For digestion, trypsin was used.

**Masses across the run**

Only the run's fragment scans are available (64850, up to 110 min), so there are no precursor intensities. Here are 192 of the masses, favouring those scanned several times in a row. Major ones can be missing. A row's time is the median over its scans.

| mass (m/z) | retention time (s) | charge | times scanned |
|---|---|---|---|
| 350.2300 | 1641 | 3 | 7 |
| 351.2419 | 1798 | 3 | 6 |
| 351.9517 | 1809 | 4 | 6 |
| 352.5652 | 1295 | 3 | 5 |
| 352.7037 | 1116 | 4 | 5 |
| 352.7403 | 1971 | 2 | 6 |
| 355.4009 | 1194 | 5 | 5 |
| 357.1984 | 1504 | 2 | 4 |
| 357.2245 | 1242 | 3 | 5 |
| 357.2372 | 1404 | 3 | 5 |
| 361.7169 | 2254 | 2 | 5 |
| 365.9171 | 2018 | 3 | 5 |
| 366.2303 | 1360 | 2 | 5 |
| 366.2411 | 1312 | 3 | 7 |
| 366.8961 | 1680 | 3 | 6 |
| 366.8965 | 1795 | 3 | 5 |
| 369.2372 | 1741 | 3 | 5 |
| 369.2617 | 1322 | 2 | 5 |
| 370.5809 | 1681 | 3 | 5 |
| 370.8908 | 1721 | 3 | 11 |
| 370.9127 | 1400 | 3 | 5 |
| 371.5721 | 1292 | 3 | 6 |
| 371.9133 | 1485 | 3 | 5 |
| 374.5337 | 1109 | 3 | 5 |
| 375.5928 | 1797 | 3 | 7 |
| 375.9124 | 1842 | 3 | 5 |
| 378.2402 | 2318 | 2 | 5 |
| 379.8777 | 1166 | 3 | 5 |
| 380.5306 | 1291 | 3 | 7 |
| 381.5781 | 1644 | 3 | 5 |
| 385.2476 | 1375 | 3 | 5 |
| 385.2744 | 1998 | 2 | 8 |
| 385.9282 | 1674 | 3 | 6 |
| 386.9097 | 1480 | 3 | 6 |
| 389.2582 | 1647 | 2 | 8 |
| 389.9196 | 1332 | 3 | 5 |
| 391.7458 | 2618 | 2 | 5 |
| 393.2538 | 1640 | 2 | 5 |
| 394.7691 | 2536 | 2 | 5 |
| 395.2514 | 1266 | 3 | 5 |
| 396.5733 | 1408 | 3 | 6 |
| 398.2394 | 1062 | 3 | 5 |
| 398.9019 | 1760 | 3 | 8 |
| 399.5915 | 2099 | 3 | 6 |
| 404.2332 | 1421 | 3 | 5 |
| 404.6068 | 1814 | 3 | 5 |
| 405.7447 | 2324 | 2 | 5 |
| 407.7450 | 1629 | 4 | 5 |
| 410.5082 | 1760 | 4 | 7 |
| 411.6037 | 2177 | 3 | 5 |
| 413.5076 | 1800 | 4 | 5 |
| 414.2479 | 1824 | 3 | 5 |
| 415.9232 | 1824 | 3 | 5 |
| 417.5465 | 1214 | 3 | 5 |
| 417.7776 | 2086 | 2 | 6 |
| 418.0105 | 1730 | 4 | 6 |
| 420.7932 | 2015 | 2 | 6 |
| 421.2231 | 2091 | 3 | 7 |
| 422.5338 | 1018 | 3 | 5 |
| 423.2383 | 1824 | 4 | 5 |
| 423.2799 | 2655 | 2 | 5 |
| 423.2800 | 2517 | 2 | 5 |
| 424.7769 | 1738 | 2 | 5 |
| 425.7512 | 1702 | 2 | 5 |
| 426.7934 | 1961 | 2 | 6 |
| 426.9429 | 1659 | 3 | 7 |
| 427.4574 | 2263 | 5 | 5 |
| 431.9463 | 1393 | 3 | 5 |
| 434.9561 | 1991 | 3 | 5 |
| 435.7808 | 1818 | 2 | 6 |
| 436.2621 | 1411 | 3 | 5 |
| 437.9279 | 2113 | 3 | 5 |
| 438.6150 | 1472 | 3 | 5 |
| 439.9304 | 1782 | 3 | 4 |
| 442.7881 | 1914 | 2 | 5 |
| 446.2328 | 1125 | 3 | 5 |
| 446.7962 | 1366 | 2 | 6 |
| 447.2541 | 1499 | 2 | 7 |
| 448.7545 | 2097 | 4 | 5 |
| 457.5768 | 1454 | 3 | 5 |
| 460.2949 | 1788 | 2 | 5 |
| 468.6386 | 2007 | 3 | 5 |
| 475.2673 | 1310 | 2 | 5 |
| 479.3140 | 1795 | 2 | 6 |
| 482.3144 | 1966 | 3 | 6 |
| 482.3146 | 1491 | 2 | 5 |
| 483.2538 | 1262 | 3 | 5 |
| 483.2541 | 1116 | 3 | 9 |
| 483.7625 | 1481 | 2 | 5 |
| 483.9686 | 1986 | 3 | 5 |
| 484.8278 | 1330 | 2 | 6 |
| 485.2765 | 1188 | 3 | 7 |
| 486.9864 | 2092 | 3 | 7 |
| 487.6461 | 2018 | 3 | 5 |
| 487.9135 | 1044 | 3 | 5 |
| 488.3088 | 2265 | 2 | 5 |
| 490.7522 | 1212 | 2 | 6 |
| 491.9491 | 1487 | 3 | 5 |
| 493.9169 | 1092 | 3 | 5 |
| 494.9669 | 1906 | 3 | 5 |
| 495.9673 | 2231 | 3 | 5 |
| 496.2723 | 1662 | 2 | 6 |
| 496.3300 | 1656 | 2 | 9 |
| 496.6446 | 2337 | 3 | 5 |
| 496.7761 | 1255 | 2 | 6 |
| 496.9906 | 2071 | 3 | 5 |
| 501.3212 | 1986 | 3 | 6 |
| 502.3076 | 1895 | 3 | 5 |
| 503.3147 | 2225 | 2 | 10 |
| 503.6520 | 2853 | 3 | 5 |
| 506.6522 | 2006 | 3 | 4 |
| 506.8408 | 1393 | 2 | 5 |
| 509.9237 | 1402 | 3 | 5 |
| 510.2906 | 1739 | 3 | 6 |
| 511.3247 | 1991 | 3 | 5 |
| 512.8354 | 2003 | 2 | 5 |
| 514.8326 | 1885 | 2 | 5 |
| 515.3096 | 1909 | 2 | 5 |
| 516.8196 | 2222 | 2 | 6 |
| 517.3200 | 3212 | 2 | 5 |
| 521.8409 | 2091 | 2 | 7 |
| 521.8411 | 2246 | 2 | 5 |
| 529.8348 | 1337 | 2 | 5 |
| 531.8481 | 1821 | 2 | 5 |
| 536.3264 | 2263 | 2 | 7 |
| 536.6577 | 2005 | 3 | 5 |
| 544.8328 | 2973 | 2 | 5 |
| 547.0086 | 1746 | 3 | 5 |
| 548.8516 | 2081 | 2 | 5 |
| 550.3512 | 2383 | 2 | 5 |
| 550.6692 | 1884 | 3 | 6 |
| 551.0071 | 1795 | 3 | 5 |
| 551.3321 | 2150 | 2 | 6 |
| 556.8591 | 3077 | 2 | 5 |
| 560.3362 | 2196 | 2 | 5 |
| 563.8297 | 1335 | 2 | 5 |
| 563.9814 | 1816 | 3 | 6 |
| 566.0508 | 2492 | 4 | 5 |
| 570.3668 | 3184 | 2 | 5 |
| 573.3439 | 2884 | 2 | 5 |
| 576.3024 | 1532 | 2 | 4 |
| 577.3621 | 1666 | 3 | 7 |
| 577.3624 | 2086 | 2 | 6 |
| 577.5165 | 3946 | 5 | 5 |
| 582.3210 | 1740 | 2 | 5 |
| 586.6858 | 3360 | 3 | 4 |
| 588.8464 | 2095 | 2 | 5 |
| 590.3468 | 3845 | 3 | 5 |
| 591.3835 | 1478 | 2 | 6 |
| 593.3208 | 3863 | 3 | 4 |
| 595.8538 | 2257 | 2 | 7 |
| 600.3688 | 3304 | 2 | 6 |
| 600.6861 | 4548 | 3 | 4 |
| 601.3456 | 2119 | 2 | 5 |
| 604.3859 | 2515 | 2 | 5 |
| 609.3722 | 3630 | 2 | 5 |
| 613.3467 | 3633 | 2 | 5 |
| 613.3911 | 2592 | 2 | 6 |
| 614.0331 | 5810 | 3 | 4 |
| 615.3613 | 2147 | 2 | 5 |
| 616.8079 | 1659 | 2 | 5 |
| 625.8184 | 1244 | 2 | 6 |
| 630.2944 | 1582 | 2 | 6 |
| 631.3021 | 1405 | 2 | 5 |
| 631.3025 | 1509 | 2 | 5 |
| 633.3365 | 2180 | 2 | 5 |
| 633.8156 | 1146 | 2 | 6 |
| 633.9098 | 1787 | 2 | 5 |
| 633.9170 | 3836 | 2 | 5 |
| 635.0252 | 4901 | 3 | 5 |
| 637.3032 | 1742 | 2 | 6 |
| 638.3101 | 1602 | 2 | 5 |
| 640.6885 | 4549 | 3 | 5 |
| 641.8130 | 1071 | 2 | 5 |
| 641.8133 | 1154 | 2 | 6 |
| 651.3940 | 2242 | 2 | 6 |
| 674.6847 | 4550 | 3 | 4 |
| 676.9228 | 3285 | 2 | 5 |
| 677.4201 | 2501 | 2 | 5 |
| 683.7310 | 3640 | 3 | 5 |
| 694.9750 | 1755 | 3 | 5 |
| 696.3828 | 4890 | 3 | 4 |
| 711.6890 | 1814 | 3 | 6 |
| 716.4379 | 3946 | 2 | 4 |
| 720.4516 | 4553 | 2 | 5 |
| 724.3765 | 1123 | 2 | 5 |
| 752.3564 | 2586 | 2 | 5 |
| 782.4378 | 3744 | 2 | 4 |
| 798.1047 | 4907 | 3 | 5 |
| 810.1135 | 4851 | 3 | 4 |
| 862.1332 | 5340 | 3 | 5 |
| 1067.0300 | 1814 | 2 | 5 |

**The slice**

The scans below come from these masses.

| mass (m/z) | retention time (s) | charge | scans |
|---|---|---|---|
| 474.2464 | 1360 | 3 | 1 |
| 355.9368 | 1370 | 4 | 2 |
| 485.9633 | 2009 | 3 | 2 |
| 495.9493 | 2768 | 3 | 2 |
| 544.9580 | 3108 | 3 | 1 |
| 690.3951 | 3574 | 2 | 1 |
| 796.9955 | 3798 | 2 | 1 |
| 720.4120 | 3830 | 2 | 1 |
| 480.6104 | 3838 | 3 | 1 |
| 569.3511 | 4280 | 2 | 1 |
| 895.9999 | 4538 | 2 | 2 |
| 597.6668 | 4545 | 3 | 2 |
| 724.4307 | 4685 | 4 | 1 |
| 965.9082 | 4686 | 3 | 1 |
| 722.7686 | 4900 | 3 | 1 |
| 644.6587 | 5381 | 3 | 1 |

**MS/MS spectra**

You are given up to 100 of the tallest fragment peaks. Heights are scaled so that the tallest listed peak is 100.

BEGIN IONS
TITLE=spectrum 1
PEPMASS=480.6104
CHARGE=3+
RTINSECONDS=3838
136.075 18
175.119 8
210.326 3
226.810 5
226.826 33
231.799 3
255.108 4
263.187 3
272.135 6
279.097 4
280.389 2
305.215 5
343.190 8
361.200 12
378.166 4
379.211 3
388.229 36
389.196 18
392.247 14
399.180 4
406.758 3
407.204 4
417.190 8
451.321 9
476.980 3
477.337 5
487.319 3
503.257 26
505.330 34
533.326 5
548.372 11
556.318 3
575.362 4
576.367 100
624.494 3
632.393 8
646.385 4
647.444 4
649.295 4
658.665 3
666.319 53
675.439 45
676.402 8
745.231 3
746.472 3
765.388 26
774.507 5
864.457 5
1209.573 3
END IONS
Ions assigned:
m/z 175.119: y1 +R
m/z 388.229: y3 +VN
m/z 503.257: y4 +D
m/z 666.319: y5 +Y
m/z 765.388: y6 +V
m/z 864.457: y7 +V
m/z 392.247: b1 +[TMTpro]-S
m/z 505.330: b2 +L
m/z 576.367: b3 +A
m/z 675.439: b4 +V
m/z 774.507: b5 +V
m/z 272.135: y2-NH3
m/z 649.295: y5-NH3
m/z 487.319: b2-H2O
m/z 477.337: a2
m/z 548.372: a3
m/z 647.444: a4
m/z 279.097: int(YD)
m/z 378.166: int(VYD)
m/z 136.075: Imm-Y
m/z 305.215: whole tag
Hits:
* [TMTpro]-SLAVVYDVNR (99%)

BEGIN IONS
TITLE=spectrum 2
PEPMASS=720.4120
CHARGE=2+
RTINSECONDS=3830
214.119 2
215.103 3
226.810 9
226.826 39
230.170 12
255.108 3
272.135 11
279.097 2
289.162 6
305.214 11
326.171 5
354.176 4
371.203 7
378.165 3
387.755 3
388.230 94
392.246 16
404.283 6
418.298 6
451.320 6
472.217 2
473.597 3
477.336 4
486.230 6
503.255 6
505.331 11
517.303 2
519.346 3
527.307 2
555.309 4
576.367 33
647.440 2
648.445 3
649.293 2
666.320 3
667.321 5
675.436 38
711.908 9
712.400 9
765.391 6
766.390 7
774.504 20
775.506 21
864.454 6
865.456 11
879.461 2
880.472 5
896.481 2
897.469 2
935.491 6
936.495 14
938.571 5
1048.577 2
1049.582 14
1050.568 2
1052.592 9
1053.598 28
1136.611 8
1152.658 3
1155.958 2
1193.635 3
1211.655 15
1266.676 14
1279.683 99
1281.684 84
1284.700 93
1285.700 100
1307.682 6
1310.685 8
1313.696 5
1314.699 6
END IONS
Same neutral mass as scan 1, in a different charge state and at about the same time. Recurring here: that scan's b3, b4, b5, y3, y4, y5, y6 and y7.
Ions assigned:
m/z 289.162: y2 +NR
m/z 388.230: y3 +V
m/z 503.255: y4 +D
m/z 666.320: y5 +Y
m/z 765.391: y6 +V
m/z 864.454: y7 +V
m/z 935.491: y8 +A
m/z 1048.577: y9 +L
m/z 392.246: b1 +[TMTpro]-S
m/z 505.331: b2 +L
m/z 576.367: b3 +A
m/z 675.436: b4 +V
m/z 774.504: b5 +V
m/z 1052.592: b7 +YD
m/z 272.135: y2-NH3
m/z 371.203: y3-NH3
m/z 486.230: y4-NH3
m/z 649.293: y5-NH3
m/z 477.336: a2
m/z 647.440: a4
m/z 378.165: int(VYD)
m/z 305.214: whole tag
Hits:
* [TMTpro]-SLAVVYDVNR (99%)

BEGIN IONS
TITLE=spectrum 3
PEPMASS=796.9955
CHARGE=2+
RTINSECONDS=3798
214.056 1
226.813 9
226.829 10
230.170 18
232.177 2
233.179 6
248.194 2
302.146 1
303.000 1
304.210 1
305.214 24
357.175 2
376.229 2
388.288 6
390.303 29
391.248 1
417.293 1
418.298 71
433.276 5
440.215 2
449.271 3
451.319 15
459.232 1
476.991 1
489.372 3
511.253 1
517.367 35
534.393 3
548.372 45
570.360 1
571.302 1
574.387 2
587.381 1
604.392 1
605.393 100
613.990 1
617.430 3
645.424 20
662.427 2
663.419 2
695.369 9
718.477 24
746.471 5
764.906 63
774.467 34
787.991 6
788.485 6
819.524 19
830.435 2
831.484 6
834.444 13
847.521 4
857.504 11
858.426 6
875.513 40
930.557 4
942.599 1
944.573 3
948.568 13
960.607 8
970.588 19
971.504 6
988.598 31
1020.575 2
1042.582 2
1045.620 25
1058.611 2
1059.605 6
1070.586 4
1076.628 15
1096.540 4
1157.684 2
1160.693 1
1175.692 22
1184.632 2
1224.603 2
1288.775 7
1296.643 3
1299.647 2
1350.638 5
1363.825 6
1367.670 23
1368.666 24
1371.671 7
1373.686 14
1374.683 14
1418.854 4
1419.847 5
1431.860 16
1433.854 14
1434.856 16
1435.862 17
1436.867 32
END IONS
Ions assigned:
m/z 451.319: y1 +K[TMTpro]
m/z 548.372: y2 +P
m/z 605.393: y3 +G
m/z 718.477: y4 +I
m/z 819.524: y5 +T
m/z 948.568: y6 +E
m/z 1076.628: y7 +Q
m/z 1175.692: y8 +V
m/z 418.298: b1 +[TMTpro]-I
m/z 517.367: b2 +V
m/z 645.424: b3 +Q
m/z 774.467: b4 +E
m/z 875.513: b5 +T
m/z 988.598: b6 +I
m/z 1045.620: b7 +G
m/z 587.381: y3-H2O
m/z 930.557: y6-H2O
m/z 1058.611: y7-H2O
m/z 1059.605: y7-NH3
m/z 1157.684: y8-H2O
m/z 857.504: b5-H2O
m/z 970.588: b6-H2O
m/z 390.303: a1
m/z 489.372: a2
m/z 617.430: a3
m/z 746.471: a4
m/z 847.521: a5
m/z 960.607: a6
m/z 787.991: precursor-H2O++
m/z 788.485: precursor-NH3++
m/z 357.175: int(VQE)
m/z 305.214: whole tag
Hits:
* [TMTpro]-IVQETIGPK[TMTpro] (99%)

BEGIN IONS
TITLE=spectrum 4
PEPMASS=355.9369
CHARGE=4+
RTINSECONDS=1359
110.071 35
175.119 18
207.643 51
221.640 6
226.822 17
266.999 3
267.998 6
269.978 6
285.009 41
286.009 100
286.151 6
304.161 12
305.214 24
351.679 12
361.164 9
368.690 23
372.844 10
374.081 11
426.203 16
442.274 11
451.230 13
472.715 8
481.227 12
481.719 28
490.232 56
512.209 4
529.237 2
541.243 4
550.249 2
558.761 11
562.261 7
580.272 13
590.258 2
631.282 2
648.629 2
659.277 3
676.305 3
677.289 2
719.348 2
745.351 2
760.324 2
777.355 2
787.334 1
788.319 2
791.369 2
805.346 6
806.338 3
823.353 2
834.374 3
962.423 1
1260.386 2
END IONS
Ions assigned:
m/z 175.119: y1 +R
m/z 304.161: y2 +E
m/z 451.230: y3 +F
m/z 580.272: y4 +E
m/z 368.690: y5++ +R
m/z 426.203: y6++ +D
m/z 490.232: y7++ +Q
m/z 442.274: b1 +[TMTpro]-H
m/z 221.640: b1++
m/z 286.151: y2-H2O
m/z 562.261: y4-H2O
m/z 719.348: y5-NH3
m/z 834.374: y6-NH3
m/z 962.423: y7-NH3
m/z 481.227: y7-H2O++
m/z 481.719: y7-NH3++
m/z 351.679: precursor-NH3++++
m/z 529.237: int(QDRE)
m/z 110.071: Imm-H
m/z 305.214: whole tag
Hits:
* [TMTpro]-HQDREFER (99%)

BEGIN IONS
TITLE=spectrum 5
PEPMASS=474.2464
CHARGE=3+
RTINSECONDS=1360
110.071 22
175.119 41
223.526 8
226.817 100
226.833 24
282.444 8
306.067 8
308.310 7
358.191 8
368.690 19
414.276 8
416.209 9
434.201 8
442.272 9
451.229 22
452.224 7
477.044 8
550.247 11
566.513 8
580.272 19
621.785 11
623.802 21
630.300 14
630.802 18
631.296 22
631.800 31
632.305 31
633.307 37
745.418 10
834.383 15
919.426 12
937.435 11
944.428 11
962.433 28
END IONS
Same neutral mass as scan 4, in a different charge state and at about the same time. The peaks in common include scan 4's b1, y1, y3, y4 and y5++.
Ions assigned:
m/z 175.119: y1 +R
m/z 451.229: y3 +FE
m/z 580.272: y4 +E
m/z 368.690: y5++ +R
m/z 442.272: b1 +[TMTpro]-H
m/z 434.201: y3-NH3
m/z 962.433: y7-NH3
m/z 414.276: a1
m/z 110.071: Imm-H
Hits:
* [TMTpro]-HQDREFER (99%)

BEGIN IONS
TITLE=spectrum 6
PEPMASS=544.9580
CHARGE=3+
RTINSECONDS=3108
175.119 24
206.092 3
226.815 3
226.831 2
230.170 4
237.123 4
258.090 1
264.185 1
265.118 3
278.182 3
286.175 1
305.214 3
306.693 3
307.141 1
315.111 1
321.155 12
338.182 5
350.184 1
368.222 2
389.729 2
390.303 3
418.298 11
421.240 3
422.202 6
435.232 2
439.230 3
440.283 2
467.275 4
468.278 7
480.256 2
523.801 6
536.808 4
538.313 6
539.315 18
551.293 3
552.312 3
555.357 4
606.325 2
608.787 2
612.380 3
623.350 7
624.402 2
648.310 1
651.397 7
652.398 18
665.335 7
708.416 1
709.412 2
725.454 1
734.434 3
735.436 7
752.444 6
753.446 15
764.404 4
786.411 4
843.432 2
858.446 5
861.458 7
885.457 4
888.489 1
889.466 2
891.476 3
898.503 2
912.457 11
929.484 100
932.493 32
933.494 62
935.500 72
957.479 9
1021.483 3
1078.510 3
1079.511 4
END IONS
Ions assigned:
m/z 175.119: y1 +R
m/z 480.256: y4 +TGF
m/z 551.293: y5 +A
m/z 665.335: y6 +N
m/z 764.404: y7 +V
m/z 1021.483: y9 +PC[Carbamidomethyl]
m/z 1078.510: y10 +G
m/z 418.298: b1 +[TMTpro]-L
m/z 555.357: b2 +H
m/z 278.182: b2++
m/z 612.380: b3 +G
m/z 306.693: b3++
m/z 435.232: b5++ +PC[Carbamidomethyl]
m/z 648.310: y6-NH3
m/z 390.303: a1
m/z 305.214: whole tag
m/z 1079.511: y10 isotope
Hits:
* [TMTpro]-LHGPC[Carbamidomethyl]VNATGFR (90%)

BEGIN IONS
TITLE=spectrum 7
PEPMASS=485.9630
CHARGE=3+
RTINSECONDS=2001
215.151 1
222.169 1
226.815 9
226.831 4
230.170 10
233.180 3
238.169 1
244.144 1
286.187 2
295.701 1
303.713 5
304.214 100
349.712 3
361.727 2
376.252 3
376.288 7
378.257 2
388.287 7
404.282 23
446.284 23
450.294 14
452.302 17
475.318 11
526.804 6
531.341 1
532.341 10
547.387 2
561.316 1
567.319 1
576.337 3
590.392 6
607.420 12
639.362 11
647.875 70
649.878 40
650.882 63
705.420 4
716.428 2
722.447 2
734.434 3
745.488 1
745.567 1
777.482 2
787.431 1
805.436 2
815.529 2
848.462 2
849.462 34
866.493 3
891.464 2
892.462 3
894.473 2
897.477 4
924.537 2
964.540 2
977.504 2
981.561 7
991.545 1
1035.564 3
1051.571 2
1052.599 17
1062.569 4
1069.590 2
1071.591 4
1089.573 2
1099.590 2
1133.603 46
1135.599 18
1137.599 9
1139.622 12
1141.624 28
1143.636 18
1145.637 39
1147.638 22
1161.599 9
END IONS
Ions assigned:
m/z 607.420: y2 +K[TMTpro]R
m/z 304.214: y2++
m/z 722.447: y3 +D
m/z 361.727: y3++
m/z 924.537: y5 +TT
m/z 981.561: y6 +G
m/z 1052.599: y7 +A
m/z 526.804: y7++
m/z 404.282: b1 +[TMTpro]-V
m/z 475.318: b2 +A
m/z 532.341: b3 +G
m/z 734.434: b5 +TT
m/z 849.462: b6 +D
m/z 590.392: y2-NH3
m/z 295.701: y2-NH3++
m/z 705.420: y3-NH3
m/z 964.540: y6-NH3
m/z 1035.564: y7-NH3
m/z 716.428: b5-H2O
m/z 376.288: a1
Hits:
* [TMTpro]-VAGTTDK[TMTpro]R (99%)

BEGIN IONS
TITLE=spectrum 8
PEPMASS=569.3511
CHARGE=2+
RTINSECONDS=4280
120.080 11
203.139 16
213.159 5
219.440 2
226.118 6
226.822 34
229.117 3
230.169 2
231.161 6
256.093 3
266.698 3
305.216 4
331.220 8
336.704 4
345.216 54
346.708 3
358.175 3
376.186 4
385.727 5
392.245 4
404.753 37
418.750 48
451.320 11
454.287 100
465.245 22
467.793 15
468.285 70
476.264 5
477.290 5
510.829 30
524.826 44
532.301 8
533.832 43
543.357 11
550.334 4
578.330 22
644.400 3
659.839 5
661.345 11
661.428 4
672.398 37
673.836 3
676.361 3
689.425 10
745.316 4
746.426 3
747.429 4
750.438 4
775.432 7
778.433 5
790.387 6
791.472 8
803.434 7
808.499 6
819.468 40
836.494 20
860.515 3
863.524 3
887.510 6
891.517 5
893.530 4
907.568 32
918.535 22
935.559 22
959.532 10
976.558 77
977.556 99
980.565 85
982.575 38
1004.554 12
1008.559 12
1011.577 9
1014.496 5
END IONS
Ions assigned:
m/z 203.139: y2 +LA
m/z 689.425: b3 +[TMTpro]-RVE
m/z 836.494: b4 +F
m/z 418.750: b4++
m/z 935.559: b5 +V
m/z 468.285: b5++
m/z 524.826: b6++ +L
m/z 543.357: b2-NH3
m/z 672.398: b3-NH3
m/z 819.468: b4-NH3
m/z 918.535: b5-NH3
m/z 661.428: a3
m/z 808.499: a4
m/z 907.568: a5
m/z 358.175: int(VEF-H2O)
m/z 376.186: int(VEF)
m/z 120.080: Imm-F
m/z 305.216: whole tag
Hits:
* [TMTpro]-RVEFVLA (90%)

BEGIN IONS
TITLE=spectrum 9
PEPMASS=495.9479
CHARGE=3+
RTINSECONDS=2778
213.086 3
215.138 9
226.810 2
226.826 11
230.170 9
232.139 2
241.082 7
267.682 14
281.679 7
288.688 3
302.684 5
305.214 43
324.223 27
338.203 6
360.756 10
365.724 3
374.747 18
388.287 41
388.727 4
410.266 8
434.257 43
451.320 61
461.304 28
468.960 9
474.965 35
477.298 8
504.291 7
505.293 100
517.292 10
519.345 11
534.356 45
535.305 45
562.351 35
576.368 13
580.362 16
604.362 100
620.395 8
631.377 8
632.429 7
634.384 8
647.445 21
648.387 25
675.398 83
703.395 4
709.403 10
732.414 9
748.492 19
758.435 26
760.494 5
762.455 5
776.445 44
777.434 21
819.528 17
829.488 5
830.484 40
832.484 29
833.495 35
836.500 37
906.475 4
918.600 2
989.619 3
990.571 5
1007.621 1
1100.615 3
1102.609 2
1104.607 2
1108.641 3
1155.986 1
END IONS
Ions assigned:
m/z 451.320: y1 +K[TMTpro]
m/z 580.362: y2 +E
m/z 709.403: y3 +E
m/z 434.257: b1 +[TMTpro]-E
m/z 535.305: b2 +T
m/z 648.387: b3 +L
m/z 777.434: b4 +E
m/z 906.475: b5 +E
m/z 562.351: y2-H2O
m/z 281.679: y2-H2O++
m/z 517.292: b2-H2O
m/z 620.395: a3
m/z 305.214: whole tag
Hits:
* [TMTpro]-ETLEEEK[TMTpro] (99%)

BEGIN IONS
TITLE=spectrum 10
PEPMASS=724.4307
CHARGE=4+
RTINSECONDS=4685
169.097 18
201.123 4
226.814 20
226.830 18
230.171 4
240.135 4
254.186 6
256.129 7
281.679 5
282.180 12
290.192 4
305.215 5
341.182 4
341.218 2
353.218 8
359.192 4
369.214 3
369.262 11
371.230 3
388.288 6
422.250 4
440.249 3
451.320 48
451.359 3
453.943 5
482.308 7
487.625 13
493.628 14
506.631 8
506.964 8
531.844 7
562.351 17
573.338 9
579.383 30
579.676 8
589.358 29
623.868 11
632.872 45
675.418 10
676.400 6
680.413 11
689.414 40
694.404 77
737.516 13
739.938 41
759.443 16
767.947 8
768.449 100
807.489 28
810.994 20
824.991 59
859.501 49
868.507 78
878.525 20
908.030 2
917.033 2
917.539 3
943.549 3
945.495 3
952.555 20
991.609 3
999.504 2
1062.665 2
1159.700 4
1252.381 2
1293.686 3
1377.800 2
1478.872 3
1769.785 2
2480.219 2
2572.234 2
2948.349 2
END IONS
Ions assigned:
m/z 451.320: y1 +K[TMTpro]
m/z 579.383: y2 +Q
m/z 290.192: y2++
m/z 694.404: y3 +D
m/z 807.489: y4 +I
m/z 878.525: y5 +A
m/z 991.609: y6 +I
m/z 1159.700: y8 +PA
m/z 623.868: y9++ +S
m/z 680.413: y10++ +L
m/z 759.443: y12++ +TG
m/z 859.501: y14++ +SI
m/z 737.516: b1 +[TMTpro]-K[TMTpro]
m/z 369.262: b1++
m/z 482.308: b3++ +PE
m/z 531.844: b4++ +V
m/z 589.358: b5++ +D
m/z 632.872: b6++ +S
m/z 689.414: b7++ +I
m/z 1478.872: b8 +T
m/z 739.938: b8++
m/z 768.449: b9++ +G
m/z 824.991: b10++ +L
m/z 868.507: b11++ +S
m/z 917.033: b12++ +P
m/z 952.555: b13++ +A
m/z 562.351: y2-NH3
m/z 281.679: y2-NH3++
m/z 676.400: y3-H2O
m/z 908.030: b12-H2O++
m/z 943.549: b13-H2O++
m/z 169.097: int(PA)
m/z 201.123: int(SI)
m/z 256.129: int(SPA)
m/z 282.180: int(PAI)
m/z 353.218: int(PAIA)
m/z 359.192: int(SITG)
m/z 369.214: int(LSPA)
m/z 305.215: whole tag
m/z 917.539: b12++ isotope
Hits:
* [TMTpro]-K[TMTpro]PEVDSITGLSPAIAIDQK[TMTpro] (99%)

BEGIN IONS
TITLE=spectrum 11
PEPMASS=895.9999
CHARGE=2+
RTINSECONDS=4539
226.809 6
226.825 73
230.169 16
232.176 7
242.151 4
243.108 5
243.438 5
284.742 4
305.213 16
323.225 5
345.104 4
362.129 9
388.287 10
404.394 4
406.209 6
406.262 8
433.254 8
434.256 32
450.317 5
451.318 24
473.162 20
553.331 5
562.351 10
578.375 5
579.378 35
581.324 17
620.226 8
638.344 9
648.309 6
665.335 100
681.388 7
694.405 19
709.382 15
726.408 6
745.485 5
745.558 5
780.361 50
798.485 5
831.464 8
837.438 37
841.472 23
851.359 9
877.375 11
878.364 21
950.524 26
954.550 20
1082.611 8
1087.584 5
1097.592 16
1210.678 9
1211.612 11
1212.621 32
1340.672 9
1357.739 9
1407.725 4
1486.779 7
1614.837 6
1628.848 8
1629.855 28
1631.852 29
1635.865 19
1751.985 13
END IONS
Ions assigned:
m/z 451.318: y1 +K[TMTpro]
m/z 579.378: y2 +Q
m/z 694.405: y3 +D
m/z 841.472: y4 +F
m/z 954.550: y5 +L
m/z 1082.611: y6 +Q
m/z 1210.678: y8 +GA
m/z 1357.739: y9 +F
m/z 434.256: b1 +[TMTpro]-E
m/z 581.324: b2 +F
m/z 638.344: b3 +G
m/z 709.382: b4 +A
m/z 837.438: b5 +Q
m/z 950.524: b6 +L
m/z 1097.592: b7 +F
m/z 1212.621: b8 +D
m/z 1340.672: b9 +Q
m/z 562.351: y2-NH3
m/z 406.262: a1
m/z 553.331: a2
m/z 681.388: a4
m/z 305.213: whole tag
Hits:
* [TMTpro]-EFGAQLFDQK[TMTpro] (99%)

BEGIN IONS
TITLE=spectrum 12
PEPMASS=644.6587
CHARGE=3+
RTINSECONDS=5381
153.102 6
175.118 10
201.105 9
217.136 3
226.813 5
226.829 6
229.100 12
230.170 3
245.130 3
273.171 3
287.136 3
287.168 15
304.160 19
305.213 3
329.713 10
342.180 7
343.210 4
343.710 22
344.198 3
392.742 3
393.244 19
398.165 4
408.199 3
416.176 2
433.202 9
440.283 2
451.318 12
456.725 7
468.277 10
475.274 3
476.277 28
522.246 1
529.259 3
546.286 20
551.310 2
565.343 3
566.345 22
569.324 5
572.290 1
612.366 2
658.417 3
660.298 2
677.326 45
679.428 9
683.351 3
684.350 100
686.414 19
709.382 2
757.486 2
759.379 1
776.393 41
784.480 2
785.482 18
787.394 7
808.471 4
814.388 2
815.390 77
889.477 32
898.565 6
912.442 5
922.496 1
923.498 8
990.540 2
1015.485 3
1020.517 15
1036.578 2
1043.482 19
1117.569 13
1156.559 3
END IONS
Ions assigned:
m/z 175.118: y1 +R
m/z 304.160: y2 +E
m/z 433.202: y3 +E
m/z 546.286: y4 +L
m/z 677.326: y5 +M
m/z 776.393: y6 +V
m/z 889.477: y7 +L
m/z 1020.517: y8 +M
m/z 1117.569: y9 +P
m/z 468.277: b1 +[TMTpro]-Y
m/z 569.324: b2 +T
m/z 684.350: b3 +D
m/z 815.390: b4 +M
m/z 912.442: b5 +P
m/z 1043.482: b6 +M
m/z 1156.559: b7 +L
m/z 287.136: y2-NH3
m/z 416.176: y3-NH3
m/z 529.259: y4-NH3
m/z 660.298: y5-NH3
m/z 551.310: b2-H2O
m/z 440.283: a1
m/z 787.394: a4
m/z 1015.485: a6
m/z 201.105: int(MP-CO)
m/z 217.136: int(ML-CO)
m/z 229.100: int(MP)
m/z 245.130: int(ML)
m/z 342.180: int(PML)
m/z 344.198: int(MLV)
m/z 572.290: int(PMLVM)
m/z 305.213: whole tag
Hits:
* [TMTpro]-YTDMPMLVMLEER (99%)
Probably co-isolated: [TMTpro]-GNPLVLLDEIDK[TMTpro] (3+, m/z 645.39): y1 451.318, b2 476.277, y2 566.345, y3 679.428, b4 686.414, b5 785.482, y4 808.471, b6 898.565, y5 923.498, y6 1036.578

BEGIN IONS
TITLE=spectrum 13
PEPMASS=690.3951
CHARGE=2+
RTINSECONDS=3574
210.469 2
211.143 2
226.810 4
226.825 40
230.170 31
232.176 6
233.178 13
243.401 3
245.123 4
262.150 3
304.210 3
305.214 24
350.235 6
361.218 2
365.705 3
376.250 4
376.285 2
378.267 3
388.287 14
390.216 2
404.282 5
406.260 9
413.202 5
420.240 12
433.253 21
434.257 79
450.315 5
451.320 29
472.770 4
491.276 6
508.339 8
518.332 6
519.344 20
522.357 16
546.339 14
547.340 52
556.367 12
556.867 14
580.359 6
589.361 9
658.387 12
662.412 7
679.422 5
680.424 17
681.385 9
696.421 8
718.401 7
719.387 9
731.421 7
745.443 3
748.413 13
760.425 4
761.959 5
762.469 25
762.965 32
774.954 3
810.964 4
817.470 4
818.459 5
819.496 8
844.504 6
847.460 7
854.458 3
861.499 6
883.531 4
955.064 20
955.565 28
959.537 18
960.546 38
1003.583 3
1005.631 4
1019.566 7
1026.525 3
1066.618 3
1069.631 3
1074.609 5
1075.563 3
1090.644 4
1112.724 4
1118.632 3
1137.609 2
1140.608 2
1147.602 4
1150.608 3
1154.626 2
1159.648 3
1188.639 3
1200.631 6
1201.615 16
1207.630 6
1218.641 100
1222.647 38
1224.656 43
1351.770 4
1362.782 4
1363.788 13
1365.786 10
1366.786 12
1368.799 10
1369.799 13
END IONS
Ions assigned:
m/z 262.150: y2 +SR
m/z 361.218: y3 +V
m/z 760.425: y7
m/z 847.460: y8 +S
m/z 960.546: y9 +L
m/z 420.240: b1 +[TMTpro]-D
m/z 748.413: b4 +LSQ
m/z 861.499: b5 +L
m/z 1019.566: b7 +TG
m/z 1118.632: b8 +V
m/z 245.123: y2-NH3
m/z 1188.639: b9-NH3
m/z 1090.644: a8
m/z 681.385: precursor-H2O++
m/z 305.214: whole tag
Hits:
* [TMTpro]-DLSQLTGVSR (90%)
Probably co-isolated: [TMTpro]-EIPSLDK[TMTpro]GTAK[TMTpro] (3+, m/z 691.09): y1 451.320, y2 522.357, b2 547.340, y4 680.424, b4 731.421, b5 844.504, b6 959.537, y5 1112.724

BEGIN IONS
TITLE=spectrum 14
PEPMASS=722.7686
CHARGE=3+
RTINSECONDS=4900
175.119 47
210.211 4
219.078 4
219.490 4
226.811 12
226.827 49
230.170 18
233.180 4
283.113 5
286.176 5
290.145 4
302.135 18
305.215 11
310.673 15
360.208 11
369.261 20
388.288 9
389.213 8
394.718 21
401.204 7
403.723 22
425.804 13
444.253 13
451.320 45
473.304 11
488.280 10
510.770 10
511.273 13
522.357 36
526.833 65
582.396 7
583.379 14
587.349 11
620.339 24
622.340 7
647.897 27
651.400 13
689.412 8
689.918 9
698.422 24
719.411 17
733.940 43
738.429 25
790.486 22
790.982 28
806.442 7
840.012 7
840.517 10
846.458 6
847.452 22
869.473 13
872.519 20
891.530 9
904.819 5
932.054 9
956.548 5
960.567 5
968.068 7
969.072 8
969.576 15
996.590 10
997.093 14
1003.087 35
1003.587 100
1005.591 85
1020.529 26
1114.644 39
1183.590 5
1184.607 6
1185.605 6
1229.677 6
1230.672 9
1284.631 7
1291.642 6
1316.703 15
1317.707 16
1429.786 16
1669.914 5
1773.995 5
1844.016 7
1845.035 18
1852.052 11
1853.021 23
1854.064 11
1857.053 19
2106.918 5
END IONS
Ions assigned:
m/z 175.119: y1 +R
m/z 290.145: y2 +D
m/z 389.213: y3 +V
m/z 488.280: y4 +V
m/z 587.349: y5 +V
m/z 872.519: y8 +TAI
m/z 1114.644: y10 +LE
m/z 1229.677: y11 +D
m/z 1316.703: y12 +S
m/z 1429.786: y13 +L
m/z 369.261: b1++ +[TMTpro]-K[TMTpro]
m/z 425.804: b2++ +L
m/z 526.833: b4++ +SD
m/z 583.379: b5++ +L
m/z 647.897: b6++ +E
m/z 698.422: b7++ +T
m/z 733.940: b8++ +A
m/z 790.486: b9++ +I
m/z 840.012: b10++ +V
m/z 996.590: b13++ +VVD
m/z 689.412: b7-H2O++
m/z 286.176: int(TAI)
m/z 302.135: int(ETA)
m/z 305.215: whole tag
m/z 689.918: b7-H2O++ isotope
m/z 790.982: b9++ isotope
m/z 840.517: b10++ isotope
m/z 997.093: b13++ isotope
m/z 1230.672: y11 isotope
m/z 1317.707: y12 isotope
Hits:
* [TMTpro]-K[TMTpro]LSDLETAIVVVDR (99%)

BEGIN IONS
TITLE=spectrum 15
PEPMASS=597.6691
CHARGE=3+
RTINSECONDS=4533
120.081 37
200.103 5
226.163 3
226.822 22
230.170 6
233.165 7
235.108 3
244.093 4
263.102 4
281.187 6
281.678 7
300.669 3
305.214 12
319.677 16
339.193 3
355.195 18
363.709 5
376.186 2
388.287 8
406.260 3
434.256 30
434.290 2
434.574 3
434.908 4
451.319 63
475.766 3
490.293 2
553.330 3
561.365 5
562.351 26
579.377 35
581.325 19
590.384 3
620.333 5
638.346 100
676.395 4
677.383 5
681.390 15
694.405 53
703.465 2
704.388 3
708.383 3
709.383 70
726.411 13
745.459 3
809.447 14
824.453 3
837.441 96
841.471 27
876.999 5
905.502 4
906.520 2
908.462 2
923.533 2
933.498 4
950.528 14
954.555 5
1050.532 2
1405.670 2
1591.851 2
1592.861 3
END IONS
The same neutral mass as scan 11, at another charge and at about the same time. Shared peaks include that scan's b4, b5, b6, y1, y2, y3, y4 and y5.
Ions assigned:
m/z 451.319: y1 +K[TMTpro]
m/z 226.163: y1++
m/z 579.377: y2 +Q
m/z 694.405: y3 +D
m/z 841.471: y4 +F
m/z 954.555: y5 +L
m/z 434.256: b1 +[TMTpro]-E
m/z 581.325: b2 +F
m/z 638.346: b3 +G
m/z 709.383: b4 +A
m/z 837.441: b5 +Q
m/z 950.528: b6 +L
m/z 434.290: y1-NH3
m/z 561.365: y2-H2O
m/z 562.351: y2-NH3
m/z 281.678: y2-NH3++
m/z 676.395: y3-H2O
m/z 677.383: y3-NH3
m/z 339.193: y3-NH3++
m/z 824.453: y4-NH3
m/z 620.333: b3-H2O
m/z 933.498: b6-NH3
m/z 406.260: a1
m/z 553.330: a2
m/z 681.390: a4
m/z 809.447: a5
m/z 200.103: int(AQ)
m/z 235.108: int(FD-CO)
m/z 244.093: int(DQ)
m/z 263.102: int(FD)
m/z 376.186: int(LFD)
m/z 120.081: Imm-F
m/z 305.214: whole tag
Hits:
* [TMTpro]-EFGAQLFDQK[TMTpro] (99%)

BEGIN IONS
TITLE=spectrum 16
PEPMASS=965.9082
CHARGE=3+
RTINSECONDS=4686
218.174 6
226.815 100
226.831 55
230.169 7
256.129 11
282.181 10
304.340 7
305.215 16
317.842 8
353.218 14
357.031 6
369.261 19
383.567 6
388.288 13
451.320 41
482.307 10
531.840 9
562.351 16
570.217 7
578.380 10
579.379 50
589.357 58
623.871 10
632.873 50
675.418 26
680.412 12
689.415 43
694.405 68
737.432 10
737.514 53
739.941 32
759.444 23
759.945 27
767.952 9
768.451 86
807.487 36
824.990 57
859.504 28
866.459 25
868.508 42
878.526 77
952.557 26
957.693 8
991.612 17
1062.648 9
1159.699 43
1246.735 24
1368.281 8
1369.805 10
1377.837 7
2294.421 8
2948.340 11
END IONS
Ions assigned:
m/z 451.320: y1 +K[TMTpro]
m/z 579.379: y2 +Q
m/z 694.405: y3 +D
m/z 807.487: y4 +I
m/z 878.526: y5 +A
m/z 991.612: y6 +I
m/z 1062.648: y7 +A
m/z 1159.699: y8 +P
m/z 1246.735: y9 +S
m/z 623.871: y9++
m/z 680.412: y10++ +L
m/z 759.444: y12++ +TG
m/z 859.504: y14++ +SI
m/z 737.514: b1 +[TMTpro]-K[TMTpro]
m/z 369.261: b1++
m/z 482.307: b3++ +PE
m/z 531.840: b4++ +V
m/z 589.357: b5++ +D
m/z 632.873: b6++ +S
m/z 689.415: b7++ +I
m/z 739.941: b8++ +T
m/z 768.451: b9++ +G
m/z 824.990: b10++ +L
m/z 868.508: b11++ +S
m/z 952.557: b13++ +PA
m/z 562.351: y2-NH3
m/z 256.129: int(SPA)
m/z 282.181: int(PAI)
m/z 353.218: int(PAIA)
m/z 305.215: whole tag
m/z 759.945: y12++ isotope
Hits:
* [TMTpro]-K[TMTpro]PEVDSITGLSPAIAIDQK[TMTpro] at M+1 (99%)

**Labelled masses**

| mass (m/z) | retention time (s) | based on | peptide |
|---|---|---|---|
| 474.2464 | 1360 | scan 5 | [TMTpro]-HQDREFER |
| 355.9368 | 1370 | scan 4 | [TMTpro]-HQDREFER |
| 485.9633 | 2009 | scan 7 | [TMTpro]-VAGTTDK[TMTpro]R |
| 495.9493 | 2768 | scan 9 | [TMTpro]-ETLEEEK[TMTpro] |
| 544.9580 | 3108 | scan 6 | [TMTpro]-LHGPC[Carbamidomethyl]VNATGFR |
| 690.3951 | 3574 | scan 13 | [TMTpro]-DLSQLTGVSR |
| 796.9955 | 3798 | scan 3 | [TMTpro]-IVQETIGPK[TMTpro] |
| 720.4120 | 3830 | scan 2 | [TMTpro]-SLAVVYDVNR |
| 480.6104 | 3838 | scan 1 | [TMTpro]-SLAVVYDVNR |
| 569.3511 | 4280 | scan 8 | [TMTpro]-RVEFVLA |
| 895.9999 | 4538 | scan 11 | [TMTpro]-EFGAQLFDQK[TMTpro] |
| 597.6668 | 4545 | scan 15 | [TMTpro]-EFGAQLFDQK[TMTpro] |
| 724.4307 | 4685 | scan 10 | [TMTpro]-K[TMTpro]PEVDSITGLSPAIAIDQK[TMTpro] |
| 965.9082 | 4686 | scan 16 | [TMTpro]-K[TMTpro]PEVDSITGLSPAIAIDQK[TMTpro] at M+1 |
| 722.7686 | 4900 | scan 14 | [TMTpro]-K[TMTpro]LSDLETAIVVVDR |
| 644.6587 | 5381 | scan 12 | [TMTpro]-YTDMPMLVMLEER |